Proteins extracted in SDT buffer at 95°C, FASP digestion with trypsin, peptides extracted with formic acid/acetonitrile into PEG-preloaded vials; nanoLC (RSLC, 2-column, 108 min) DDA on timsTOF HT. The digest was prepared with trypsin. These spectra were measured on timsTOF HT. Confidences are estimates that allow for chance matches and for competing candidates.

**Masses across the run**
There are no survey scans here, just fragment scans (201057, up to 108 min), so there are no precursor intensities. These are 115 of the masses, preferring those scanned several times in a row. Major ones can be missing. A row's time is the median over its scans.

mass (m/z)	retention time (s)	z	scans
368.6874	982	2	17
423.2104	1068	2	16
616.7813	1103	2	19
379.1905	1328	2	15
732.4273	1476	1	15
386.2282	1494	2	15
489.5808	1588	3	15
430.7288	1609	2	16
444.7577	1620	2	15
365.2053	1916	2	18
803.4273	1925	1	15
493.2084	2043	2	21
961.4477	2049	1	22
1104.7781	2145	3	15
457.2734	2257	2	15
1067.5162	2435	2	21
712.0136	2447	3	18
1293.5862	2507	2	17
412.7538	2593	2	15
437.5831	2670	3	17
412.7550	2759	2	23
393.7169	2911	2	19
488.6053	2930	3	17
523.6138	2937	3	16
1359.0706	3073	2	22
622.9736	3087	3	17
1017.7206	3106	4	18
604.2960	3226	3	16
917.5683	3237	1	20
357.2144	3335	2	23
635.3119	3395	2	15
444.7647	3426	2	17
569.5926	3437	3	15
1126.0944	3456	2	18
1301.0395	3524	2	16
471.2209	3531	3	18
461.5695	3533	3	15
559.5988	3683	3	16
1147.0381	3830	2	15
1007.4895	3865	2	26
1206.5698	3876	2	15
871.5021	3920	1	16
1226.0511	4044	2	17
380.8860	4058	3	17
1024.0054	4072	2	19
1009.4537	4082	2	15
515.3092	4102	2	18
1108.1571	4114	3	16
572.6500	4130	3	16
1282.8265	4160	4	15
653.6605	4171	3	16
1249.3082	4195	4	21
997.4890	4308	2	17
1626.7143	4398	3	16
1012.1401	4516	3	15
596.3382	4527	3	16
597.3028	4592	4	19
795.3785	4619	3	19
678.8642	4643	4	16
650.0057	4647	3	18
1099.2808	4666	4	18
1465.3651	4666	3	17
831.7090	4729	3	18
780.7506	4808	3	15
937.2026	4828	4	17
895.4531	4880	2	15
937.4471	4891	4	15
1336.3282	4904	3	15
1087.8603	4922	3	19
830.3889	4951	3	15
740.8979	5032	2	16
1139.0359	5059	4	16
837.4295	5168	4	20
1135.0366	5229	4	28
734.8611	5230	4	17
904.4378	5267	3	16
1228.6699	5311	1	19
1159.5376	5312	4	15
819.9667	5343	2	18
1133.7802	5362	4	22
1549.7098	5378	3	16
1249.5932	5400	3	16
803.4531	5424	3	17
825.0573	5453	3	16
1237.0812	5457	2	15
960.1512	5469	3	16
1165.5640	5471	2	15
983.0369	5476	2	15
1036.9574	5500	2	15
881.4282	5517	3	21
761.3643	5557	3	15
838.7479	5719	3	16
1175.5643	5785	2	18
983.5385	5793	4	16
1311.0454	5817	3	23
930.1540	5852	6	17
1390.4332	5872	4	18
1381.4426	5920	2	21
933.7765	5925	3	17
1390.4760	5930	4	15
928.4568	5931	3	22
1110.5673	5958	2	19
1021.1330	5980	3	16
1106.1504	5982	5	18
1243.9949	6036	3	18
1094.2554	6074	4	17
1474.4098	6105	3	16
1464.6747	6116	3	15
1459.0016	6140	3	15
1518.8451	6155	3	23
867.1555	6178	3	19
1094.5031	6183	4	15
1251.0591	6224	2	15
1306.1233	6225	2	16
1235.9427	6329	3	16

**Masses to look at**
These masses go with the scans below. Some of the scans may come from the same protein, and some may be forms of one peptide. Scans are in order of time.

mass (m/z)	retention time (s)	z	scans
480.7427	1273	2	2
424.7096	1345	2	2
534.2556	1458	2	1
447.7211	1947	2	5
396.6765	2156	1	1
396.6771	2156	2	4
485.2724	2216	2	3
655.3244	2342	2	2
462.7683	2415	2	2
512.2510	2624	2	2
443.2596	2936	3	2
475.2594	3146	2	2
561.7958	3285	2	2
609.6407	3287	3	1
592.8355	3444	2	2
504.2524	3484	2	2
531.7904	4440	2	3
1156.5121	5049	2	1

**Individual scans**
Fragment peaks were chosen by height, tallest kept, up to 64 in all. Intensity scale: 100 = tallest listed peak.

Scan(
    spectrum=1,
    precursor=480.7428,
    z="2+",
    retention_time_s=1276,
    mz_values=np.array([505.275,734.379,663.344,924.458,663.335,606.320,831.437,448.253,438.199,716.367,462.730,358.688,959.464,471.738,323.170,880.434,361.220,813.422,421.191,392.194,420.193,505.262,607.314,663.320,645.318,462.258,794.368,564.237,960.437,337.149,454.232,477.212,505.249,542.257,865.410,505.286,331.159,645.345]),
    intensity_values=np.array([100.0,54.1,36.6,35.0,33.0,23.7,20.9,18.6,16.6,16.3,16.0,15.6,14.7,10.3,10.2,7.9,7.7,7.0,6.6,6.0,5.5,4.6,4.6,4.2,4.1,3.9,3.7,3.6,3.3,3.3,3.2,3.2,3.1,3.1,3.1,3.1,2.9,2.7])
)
Sequence: EPAGTGSVSR
Estimated confidence: 0.99
Identified fragments:
361.22  y3
448.25  y4
505.28  y5
606.32  y6
663.34  y7
734.38  y8
831.44  y9
323.17  y7-H2O++
716.37  y8-H2O
358.69  y8-H2O++
813.42  y9-H2O
337.15  b4-H2O
438.20  b5-H2O
471.74  precursor-H2O++
331.16  int(GSVS)

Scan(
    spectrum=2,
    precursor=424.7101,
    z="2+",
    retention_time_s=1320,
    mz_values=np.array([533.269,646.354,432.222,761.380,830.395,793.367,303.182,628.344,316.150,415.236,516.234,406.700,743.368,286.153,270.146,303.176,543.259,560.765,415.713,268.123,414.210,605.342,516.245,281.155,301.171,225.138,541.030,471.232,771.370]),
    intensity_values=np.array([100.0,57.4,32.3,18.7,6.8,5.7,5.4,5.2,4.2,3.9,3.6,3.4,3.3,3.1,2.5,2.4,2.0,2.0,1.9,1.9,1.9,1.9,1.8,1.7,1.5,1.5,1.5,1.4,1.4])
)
Sequence: SDLTEQR
Estimated confidence: 0.99
Identified fragments:
303.18  y2
432.22  y3
533.27  y4
646.35  y5
761.38  y6
316.15  b3
286.15  y2-NH3
414.21  y3-H2O
516.25  y4-NH3
628.34  y5-H2O
743.37  y6-H2O

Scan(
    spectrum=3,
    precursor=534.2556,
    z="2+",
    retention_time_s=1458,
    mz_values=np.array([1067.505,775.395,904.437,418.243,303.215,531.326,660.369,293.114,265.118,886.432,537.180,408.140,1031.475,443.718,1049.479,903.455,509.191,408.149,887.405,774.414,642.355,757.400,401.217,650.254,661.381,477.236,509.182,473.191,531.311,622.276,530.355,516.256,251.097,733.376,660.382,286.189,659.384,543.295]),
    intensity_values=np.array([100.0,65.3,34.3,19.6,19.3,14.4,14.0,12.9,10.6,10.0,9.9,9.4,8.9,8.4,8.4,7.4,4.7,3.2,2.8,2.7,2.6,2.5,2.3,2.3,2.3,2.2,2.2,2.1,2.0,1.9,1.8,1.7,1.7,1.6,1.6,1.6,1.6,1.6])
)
Sequence: YEDEIS[Formyl]KR
Estimated confidence: 0.65
Also possible: YEDEISK[Formyl]R 0.25
The doubt is over which residue is modified.
Identified fragments, taking the likeliest candidate:
303.22  y2
418.24  y3
531.33  y4
660.37  y5
775.40  y6
904.44  y7
293.11  b2
408.14  b3
537.18  b4
286.19  y2-NH3
401.22  y3-NH3
642.36  y5-H2O
886.43  y7-H2O
887.41  y7-NH3
443.72  y7-H2O++
265.12  a2
509.19  a4
1067.51  precursor
473.19  int(DEIS[Formyl])

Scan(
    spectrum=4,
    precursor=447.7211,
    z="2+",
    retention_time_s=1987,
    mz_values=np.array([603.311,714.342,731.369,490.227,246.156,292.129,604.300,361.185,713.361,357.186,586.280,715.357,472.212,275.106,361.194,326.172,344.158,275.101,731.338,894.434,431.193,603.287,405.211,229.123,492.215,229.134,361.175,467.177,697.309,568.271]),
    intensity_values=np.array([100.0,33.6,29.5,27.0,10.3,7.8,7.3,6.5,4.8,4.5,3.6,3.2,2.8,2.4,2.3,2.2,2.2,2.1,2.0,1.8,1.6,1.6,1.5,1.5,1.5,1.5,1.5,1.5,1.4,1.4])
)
Sequence: YQLEDAR
Estimated confidence: 0.99
Identified fragments:
246.16  y2
361.19  y3
490.23  y4
603.31  y5
731.37  y6
292.13  b2
405.21  b3
344.16  y3-NH3
472.21  y4-H2O
586.28  y5-NH3
713.36  y6-H2O
714.34  y6-NH3
357.19  y6-H2O++
275.10  b2-NH3
894.43  precursor

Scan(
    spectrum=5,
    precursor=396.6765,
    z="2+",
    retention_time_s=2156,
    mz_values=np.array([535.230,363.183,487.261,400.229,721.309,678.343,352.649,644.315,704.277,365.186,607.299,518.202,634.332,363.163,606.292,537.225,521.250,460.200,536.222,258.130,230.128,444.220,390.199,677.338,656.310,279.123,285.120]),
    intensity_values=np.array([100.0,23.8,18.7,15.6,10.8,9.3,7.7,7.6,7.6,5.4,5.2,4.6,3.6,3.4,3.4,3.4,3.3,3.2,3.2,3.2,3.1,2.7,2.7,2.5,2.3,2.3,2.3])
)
Sequence: AWGDGMR
Estimated confidence: 0.90
Identified fragments:
363.18  y3
535.23  y5
721.31  y6
460.20  y4-H2O
518.20  y5-NH3
704.28  y6-NH3
352.65  y6-NH3++
230.13  a2

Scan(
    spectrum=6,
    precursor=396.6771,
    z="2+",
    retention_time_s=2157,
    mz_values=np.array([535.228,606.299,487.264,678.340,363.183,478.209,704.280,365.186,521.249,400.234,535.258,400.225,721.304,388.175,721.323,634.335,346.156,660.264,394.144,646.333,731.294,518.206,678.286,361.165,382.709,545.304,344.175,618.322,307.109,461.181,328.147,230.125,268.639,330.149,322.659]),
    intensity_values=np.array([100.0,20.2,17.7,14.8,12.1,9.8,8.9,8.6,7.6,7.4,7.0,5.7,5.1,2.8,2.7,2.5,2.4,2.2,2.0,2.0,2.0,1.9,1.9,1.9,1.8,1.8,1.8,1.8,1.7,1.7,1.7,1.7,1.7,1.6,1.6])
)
Same precursor as scan 5 and at about the same time. Shared peaks include scan 5's y3, y5 and y6.
Sequence: AWGDGMR
Estimated confidence: 0.99
Identified fragments:
363.18  y3
478.21  y4
535.23  y5
721.30  y6
361.17  y6++
346.16  y3-NH3
461.18  y4-NH3
518.21  y5-NH3
704.28  y6-NH3
230.13  a2

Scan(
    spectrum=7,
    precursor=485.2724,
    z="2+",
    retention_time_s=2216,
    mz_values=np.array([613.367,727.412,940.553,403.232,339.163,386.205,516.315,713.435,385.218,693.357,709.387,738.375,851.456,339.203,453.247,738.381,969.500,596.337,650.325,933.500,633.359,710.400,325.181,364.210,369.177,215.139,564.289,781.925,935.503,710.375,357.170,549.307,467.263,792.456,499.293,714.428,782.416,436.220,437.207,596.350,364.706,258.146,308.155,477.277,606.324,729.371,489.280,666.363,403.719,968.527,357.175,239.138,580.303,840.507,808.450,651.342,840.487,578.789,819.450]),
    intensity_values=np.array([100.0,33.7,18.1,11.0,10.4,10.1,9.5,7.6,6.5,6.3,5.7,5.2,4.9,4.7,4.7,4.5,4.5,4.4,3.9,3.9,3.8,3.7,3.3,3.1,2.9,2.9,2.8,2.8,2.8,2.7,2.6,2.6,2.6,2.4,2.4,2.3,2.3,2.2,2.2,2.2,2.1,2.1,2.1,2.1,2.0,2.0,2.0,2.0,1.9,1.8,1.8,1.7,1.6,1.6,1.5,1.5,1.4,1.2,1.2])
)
Sequence: ELNPIQQK
Estimated confidence: 0.95
Identified fragments:
403.23  y3
516.32  y4
613.37  y5
727.41  y6
364.21  y6++
840.49  y7
357.18  b3
258.15  y2-NH3
385.22  y3-H2O
386.21  y3-NH3
499.29  y4-NH3
596.34  y5-NH3
710.38  y6-NH3
339.16  b3-H2O
436.22  b4-H2O
437.21  b4-NH3
549.31  b5-H2O
215.14  a2
339.20  int(PIQ)
453.25  int(NPIQ)
467.26  int(PIQQ)

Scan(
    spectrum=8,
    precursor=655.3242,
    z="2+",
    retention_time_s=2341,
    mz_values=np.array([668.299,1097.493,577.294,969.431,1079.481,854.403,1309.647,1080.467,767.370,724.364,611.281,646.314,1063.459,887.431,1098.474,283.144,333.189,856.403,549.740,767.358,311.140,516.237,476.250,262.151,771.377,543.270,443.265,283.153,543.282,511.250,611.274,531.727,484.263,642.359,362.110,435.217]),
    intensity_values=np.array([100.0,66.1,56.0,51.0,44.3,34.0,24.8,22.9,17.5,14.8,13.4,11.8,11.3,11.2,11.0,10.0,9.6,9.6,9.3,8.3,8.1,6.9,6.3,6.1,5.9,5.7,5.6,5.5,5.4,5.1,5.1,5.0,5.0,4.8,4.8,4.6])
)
Sequence: LVQDSVGYDASR
Estimated confidence: 0.99
Identified fragments:
262.15  y2
333.19  y3
611.28  y5
668.30  y6
767.37  y7
854.40  y8
969.43  y9
1097.49  y10
543.28  b5
1079.48  y10-H2O
1080.47  y10-NH3
646.31  precursor-H2O++
1309.65  precursor

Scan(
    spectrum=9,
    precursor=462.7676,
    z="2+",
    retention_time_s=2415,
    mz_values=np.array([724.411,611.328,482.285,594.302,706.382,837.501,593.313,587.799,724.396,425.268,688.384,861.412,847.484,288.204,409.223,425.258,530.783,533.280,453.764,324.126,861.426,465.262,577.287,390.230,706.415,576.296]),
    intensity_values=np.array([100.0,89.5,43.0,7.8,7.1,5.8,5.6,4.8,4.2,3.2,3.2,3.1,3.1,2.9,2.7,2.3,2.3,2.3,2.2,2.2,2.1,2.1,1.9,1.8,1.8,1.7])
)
Sequence: SLIEGHLR
Estimated confidence: 0.99
Identified fragments:
288.20  y2
482.29  y4
611.33  y5
724.41  y6
837.50  y7
465.26  y4-NH3
593.31  y5-H2O
594.30  y5-NH3
453.76  precursor-H2O++

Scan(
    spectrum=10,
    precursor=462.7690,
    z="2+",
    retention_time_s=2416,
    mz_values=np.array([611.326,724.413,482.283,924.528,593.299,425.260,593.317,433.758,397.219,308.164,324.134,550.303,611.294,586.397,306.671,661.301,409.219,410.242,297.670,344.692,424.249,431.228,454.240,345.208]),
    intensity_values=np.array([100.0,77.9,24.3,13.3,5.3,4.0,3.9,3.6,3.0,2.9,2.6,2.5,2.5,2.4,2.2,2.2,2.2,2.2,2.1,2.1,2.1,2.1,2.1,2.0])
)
The same precursor as scan 9 and at about the same time. Shared peaks include that scan's y4, y5 and y6.
Sequence: SLIEGHLR
Estimated confidence: 0.98
Identified fragments:
425.26  y3
482.28  y4
611.33  y5
724.41  y6
593.32  y5-H2O
410.24  y7-H2O++
924.53  precursor

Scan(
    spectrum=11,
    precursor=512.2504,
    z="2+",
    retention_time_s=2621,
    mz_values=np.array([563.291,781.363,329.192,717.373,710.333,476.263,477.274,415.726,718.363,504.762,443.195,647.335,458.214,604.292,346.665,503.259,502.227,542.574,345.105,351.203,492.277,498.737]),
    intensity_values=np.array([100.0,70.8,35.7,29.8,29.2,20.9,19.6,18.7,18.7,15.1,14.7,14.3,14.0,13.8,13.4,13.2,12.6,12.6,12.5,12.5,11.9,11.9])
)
Sequence: ELAM[Oxidation]SFPGR
Estimated confidence: 0.99
Identified fragments:
329.19  y3
476.26  y4
563.29  y5
710.33  y6
781.36  y7
346.67  y6-H2O++
443.20  b4-H2O

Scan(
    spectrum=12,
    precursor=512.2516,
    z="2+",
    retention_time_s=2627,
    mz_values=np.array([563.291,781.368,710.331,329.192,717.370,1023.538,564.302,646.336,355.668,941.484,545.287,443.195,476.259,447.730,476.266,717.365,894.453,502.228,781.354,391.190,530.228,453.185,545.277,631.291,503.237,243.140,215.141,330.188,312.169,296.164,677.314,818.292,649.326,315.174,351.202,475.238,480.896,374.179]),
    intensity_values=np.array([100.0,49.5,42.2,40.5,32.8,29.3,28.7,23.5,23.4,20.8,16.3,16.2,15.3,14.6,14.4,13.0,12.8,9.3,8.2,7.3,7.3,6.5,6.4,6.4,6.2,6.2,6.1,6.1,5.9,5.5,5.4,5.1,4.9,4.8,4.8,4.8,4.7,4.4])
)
The same precursor as scan 11 and at about the same time. Recurring here: that scan's y3, y4, y5, y6 and y7.
Sequence: ELAM[Oxidation]SFPGR
Estimated confidence: 0.99
Identified fragments:
329.19  y3
476.26  y4
563.29  y5
710.33  y6
355.67  y6++
781.37  y7
391.19  y7++
894.45  y8
447.73  y8++
312.17  y3-NH3
545.29  y5-H2O
646.34  y6-CH4SO
717.37  y7-CH4SO
296.16  b3-H2O
443.20  b4-H2O
530.23  b5-H2O
215.14  a2
503.24  precursor-H2O++
453.19  int(AM[Oxidation]SF)

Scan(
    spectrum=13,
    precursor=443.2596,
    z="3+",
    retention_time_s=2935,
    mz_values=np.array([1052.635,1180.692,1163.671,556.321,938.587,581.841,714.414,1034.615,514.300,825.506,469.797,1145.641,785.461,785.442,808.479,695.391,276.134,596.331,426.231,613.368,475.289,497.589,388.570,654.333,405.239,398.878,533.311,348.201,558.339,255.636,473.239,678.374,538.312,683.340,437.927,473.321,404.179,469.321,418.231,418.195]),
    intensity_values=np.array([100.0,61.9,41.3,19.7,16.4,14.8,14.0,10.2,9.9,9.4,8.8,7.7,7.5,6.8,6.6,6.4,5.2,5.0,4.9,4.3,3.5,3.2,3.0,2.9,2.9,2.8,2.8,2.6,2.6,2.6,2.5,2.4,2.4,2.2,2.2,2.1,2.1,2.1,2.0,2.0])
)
Sequence: FQNLLRPGVQR
Estimated confidence: 0.99
Identified fragments:
556.32  y5
825.51  y7
938.59  y8
469.80  y8++
1052.64  y9
1180.69  y10
276.13  b2
695.39  y6-NH3
348.20  y6-NH3++
808.48  y7-NH3
1163.67  y10-NH3

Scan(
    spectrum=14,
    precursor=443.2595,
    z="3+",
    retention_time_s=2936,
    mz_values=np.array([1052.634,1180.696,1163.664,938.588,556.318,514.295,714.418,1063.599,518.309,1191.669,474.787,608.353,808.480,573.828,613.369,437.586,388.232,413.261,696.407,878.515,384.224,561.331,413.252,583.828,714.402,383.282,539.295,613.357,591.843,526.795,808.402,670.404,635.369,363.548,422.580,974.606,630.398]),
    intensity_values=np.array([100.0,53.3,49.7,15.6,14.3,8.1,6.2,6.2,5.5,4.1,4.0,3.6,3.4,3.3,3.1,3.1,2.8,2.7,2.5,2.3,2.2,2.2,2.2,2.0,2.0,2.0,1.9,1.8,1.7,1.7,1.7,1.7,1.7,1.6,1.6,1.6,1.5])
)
Same precursor as scan 13 and at about the same time. Shared peaks include scan 13's y5, y8, y9 and y10.
Sequence: FQNLLRPGVQR
Estimated confidence: 0.98
Identified fragments:
556.32  y5
413.25  y7++
938.59  y8
1052.63  y9
1180.70  y10
539.30  y5-NH3
808.48  y7-NH3
518.31  y9-NH3++
1163.66  y10-NH3
437.59  precursor-NH3+++

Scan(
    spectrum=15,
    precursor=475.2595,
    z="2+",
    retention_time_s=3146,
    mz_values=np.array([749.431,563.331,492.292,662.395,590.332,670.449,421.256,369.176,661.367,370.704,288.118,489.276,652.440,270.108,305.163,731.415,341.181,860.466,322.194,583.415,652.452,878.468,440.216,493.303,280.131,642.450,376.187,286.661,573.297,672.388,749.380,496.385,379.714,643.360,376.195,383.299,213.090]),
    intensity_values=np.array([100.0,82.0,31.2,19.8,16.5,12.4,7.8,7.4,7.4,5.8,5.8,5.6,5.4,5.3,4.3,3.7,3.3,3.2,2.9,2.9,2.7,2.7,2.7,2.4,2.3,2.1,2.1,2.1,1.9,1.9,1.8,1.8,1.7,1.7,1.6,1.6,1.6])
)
Sequence: AESVAAVFR
Estimated confidence: 0.99
Identified fragments:
421.26  y3
492.29  y4
563.33  y5
662.40  y6
749.43  y7
878.47  y8
288.12  b3
305.16  y2-NH3
731.42  y7-H2O
860.47  y8-H2O
270.11  b3-H2O
369.18  b4-H2O
440.22  b5-H2O

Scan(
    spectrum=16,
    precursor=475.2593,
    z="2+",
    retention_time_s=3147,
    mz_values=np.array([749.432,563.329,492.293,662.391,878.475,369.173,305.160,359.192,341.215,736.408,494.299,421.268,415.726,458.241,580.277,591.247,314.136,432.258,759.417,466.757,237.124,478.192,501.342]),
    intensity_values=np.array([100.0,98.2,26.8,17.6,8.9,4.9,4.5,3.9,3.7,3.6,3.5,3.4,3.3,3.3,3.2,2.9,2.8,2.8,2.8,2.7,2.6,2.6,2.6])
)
The same precursor as scan 15 and at about the same time. Shared peaks include that scan's y4, y5, y6, y7 and y8.
Sequence: AESVAAVFR
Estimated confidence: 0.99
Identified fragments:
492.29  y4
563.33  y5
662.39  y6
749.43  y7
878.48  y8
305.16  y2-NH3
369.17  b4-H2O

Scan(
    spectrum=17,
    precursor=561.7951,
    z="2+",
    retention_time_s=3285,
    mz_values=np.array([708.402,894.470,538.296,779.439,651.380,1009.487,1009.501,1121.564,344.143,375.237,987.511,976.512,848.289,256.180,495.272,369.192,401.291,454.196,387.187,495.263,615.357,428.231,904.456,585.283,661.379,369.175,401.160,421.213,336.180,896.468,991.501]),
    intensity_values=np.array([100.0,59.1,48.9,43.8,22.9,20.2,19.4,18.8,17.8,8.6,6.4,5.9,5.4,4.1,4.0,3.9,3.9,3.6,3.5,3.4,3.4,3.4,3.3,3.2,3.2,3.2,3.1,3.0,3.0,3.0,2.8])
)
Sequence: LDDAGLYLSR
Estimated confidence: 0.99
Identified fragments:
375.24  y3
538.30  y4
651.38  y5
708.40  y6
779.44  y7
894.47  y8
1009.50  y9
344.14  b3
585.28  b6
991.50  y9-H2O
454.20  b5-H2O

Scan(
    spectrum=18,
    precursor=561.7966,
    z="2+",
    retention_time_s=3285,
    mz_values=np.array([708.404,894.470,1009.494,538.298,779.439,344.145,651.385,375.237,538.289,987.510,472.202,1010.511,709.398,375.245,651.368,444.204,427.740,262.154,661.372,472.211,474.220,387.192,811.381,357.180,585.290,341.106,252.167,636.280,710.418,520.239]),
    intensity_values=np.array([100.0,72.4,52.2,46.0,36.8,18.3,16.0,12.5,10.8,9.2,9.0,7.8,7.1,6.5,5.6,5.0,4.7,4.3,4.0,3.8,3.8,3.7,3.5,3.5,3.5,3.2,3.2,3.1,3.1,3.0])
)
The same precursor as scan 17 and at about the same time. The peaks in common include scan 17's b6, y3, y4, y5, y6, y7, y8 and y9.
Sequence: LDDAGLYLSR
Estimated confidence: 0.99
Identified fragments:
262.15  y2
375.24  y3
538.30  y4
651.39  y5
708.40  y6
779.44  y7
894.47  y8
1009.49  y9
344.15  b3
472.20  b5
585.29  b6
357.18  int(DAGL)

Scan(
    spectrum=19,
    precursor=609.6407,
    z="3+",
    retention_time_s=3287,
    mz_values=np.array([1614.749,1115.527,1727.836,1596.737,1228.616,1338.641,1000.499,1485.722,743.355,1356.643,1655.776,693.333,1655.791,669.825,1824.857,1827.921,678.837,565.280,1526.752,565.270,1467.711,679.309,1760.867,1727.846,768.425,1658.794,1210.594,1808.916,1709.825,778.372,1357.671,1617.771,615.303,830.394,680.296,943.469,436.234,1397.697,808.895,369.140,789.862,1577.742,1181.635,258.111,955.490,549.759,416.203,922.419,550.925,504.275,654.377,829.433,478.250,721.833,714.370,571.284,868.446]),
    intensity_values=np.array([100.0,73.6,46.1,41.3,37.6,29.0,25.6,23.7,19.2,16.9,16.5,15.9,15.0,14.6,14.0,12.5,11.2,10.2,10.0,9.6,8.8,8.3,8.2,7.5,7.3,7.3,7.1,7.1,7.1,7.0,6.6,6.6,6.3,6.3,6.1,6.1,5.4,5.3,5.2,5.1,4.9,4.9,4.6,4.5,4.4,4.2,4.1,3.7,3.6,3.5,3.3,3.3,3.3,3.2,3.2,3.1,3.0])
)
Sequence: VLEEQLN[Deamidated]GLHQEFNR
Estimated confidence: 0.99
Identified fragments:
436.23  y3
565.27  y4
693.33  y5
830.39  y6
943.47  y7
1000.50  y8
1115.53  y9
1228.62  y10
1356.64  y11
678.84  y11++
1485.72  y12
743.36  y12++
1614.75  y13
1727.84  y14
549.76  y9-NH3++
1210.59  y10-H2O
1338.64  y11-H2O
669.83  y11-H2O++
1467.71  y12-H2O
1596.74  y13-H2O
1709.83  y14-H2O

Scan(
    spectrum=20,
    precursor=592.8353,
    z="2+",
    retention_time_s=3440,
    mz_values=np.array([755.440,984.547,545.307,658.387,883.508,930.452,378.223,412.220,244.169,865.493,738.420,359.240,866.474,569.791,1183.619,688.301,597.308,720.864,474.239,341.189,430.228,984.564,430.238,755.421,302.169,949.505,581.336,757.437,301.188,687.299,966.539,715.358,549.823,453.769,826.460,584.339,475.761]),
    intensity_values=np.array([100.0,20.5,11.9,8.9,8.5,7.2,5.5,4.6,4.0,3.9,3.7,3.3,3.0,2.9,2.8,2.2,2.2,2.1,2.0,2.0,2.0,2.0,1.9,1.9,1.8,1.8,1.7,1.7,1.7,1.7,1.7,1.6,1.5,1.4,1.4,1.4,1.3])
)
Sequence: SITQPLGEALR
Estimated confidence: 0.50
Also possible: SITQPIGEALR 0.50
These differ only by I and L, which have the same mass.
Identified fragments, taking the likeliest candidate:
359.24  y3
545.31  y5
658.39  y6
755.44  y7
378.22  y7++
883.51  y8
984.55  y9
302.17  b3
430.23  b4
738.42  y7-NH3
865.49  y8-H2O
866.47  y8-NH3
966.54  y9-H2O
412.22  b4-H2O

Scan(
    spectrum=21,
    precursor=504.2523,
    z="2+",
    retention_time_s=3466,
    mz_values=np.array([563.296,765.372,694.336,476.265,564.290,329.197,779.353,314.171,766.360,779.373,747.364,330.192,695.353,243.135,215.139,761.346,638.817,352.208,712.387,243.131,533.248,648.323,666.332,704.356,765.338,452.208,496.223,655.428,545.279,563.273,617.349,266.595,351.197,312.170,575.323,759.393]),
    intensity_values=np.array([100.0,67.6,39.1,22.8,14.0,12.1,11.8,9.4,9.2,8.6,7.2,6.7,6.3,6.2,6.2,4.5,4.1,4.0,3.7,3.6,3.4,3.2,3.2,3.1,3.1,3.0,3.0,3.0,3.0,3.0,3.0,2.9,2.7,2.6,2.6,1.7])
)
Relative to scan 11, this peptide measures about 16.00 Da lighter. Recurring here: that scan's y3, y4 and y5. Shifted by that mass: scan 11's y6 to 694.34, y7 to 765.37.
Sequence: ELAMSFPGR
Estimated confidence: 0.99
Identified fragments:
329.20  y3
476.27  y4
563.30  y5
694.34  y6
765.37  y7
243.14  b2
314.17  b3
312.17  y3-NH3
545.28  y5-H2O
747.36  y7-H2O
215.14  a2

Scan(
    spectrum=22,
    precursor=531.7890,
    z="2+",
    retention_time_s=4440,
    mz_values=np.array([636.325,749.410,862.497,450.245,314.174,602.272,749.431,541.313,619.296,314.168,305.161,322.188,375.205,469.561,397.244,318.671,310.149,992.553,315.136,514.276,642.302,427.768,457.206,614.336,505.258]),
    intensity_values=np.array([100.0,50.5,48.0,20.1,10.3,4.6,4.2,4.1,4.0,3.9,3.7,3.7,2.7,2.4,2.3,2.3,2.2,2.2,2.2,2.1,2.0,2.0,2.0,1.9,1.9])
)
Sequence: AELIWQFR
Estimated confidence: 0.99
Identified fragments:
322.19  y2
450.25  y3
636.33  y4
318.67  y4++
749.41  y5
375.21  y5++
862.50  y6
314.17  b3
305.16  y2-NH3
619.30  y4-NH3
310.15  y4-NH3++
541.31  int(LIWQ)

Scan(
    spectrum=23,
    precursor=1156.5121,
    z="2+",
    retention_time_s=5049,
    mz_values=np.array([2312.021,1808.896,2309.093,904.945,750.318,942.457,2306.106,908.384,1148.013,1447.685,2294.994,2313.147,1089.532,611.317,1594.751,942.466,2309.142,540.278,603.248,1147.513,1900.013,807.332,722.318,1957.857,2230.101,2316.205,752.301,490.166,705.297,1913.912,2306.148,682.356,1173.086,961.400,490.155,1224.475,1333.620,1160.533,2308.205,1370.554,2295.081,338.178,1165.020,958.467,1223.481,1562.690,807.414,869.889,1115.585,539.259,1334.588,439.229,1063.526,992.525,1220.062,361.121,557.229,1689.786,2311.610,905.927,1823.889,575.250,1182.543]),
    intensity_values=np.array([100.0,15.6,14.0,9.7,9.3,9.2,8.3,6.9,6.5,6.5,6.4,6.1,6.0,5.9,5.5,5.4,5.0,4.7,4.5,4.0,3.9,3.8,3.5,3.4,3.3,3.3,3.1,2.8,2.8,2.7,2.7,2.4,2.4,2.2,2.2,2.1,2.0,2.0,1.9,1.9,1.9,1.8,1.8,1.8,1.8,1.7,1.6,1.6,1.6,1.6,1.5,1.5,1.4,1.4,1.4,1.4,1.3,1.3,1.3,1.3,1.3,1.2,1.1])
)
Sequence: NDMELFGTADEFPYAATTYR
Estimated confidence: 0.99
Identified fragments:
338.18  y2
439.23  y3
540.28  y4
611.32  y5
682.36  y6
942.47  y8
1089.53  y9
1333.62  y11
1562.69  y14
361.12  b3
490.16  b4
603.25  b5
750.32  b6
807.33  b7
908.38  b8
1223.48  b11
1370.55  b12
961.40  b9-H2O
575.25  a5
722.32  a6
1147.51  precursor-H2O++
1148.01  precursor-NH3++
2312.02  precursor
1224.48  b11 13C

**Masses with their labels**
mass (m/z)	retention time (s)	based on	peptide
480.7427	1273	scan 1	EPAGTGSVSR
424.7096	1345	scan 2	SDLTEQR
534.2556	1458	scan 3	YEDEIS[Formyl]KR (site uncertain)
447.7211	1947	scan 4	YQLEDAR
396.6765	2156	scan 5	AWGDGMR
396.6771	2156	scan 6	AWGDGMR
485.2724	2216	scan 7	ELNPIQQK
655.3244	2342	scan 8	LVQDSVGYDASR
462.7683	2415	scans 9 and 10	SLIEGHLR
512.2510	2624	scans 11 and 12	ELAM[Oxidation]SFPGR
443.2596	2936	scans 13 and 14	FQNLLRPGVQR
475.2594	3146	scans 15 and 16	AESVAAVFR
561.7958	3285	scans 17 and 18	LDDAGLYLSR
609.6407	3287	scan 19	VLEEQLN[Deamidated]GLHQEFNR
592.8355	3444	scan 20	SITQPLGEALR (I or L uncertain)
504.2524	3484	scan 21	ELAMSFPGR
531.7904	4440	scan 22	AELIWQFR
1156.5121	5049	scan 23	NDMELFGTADEFPYAATTYR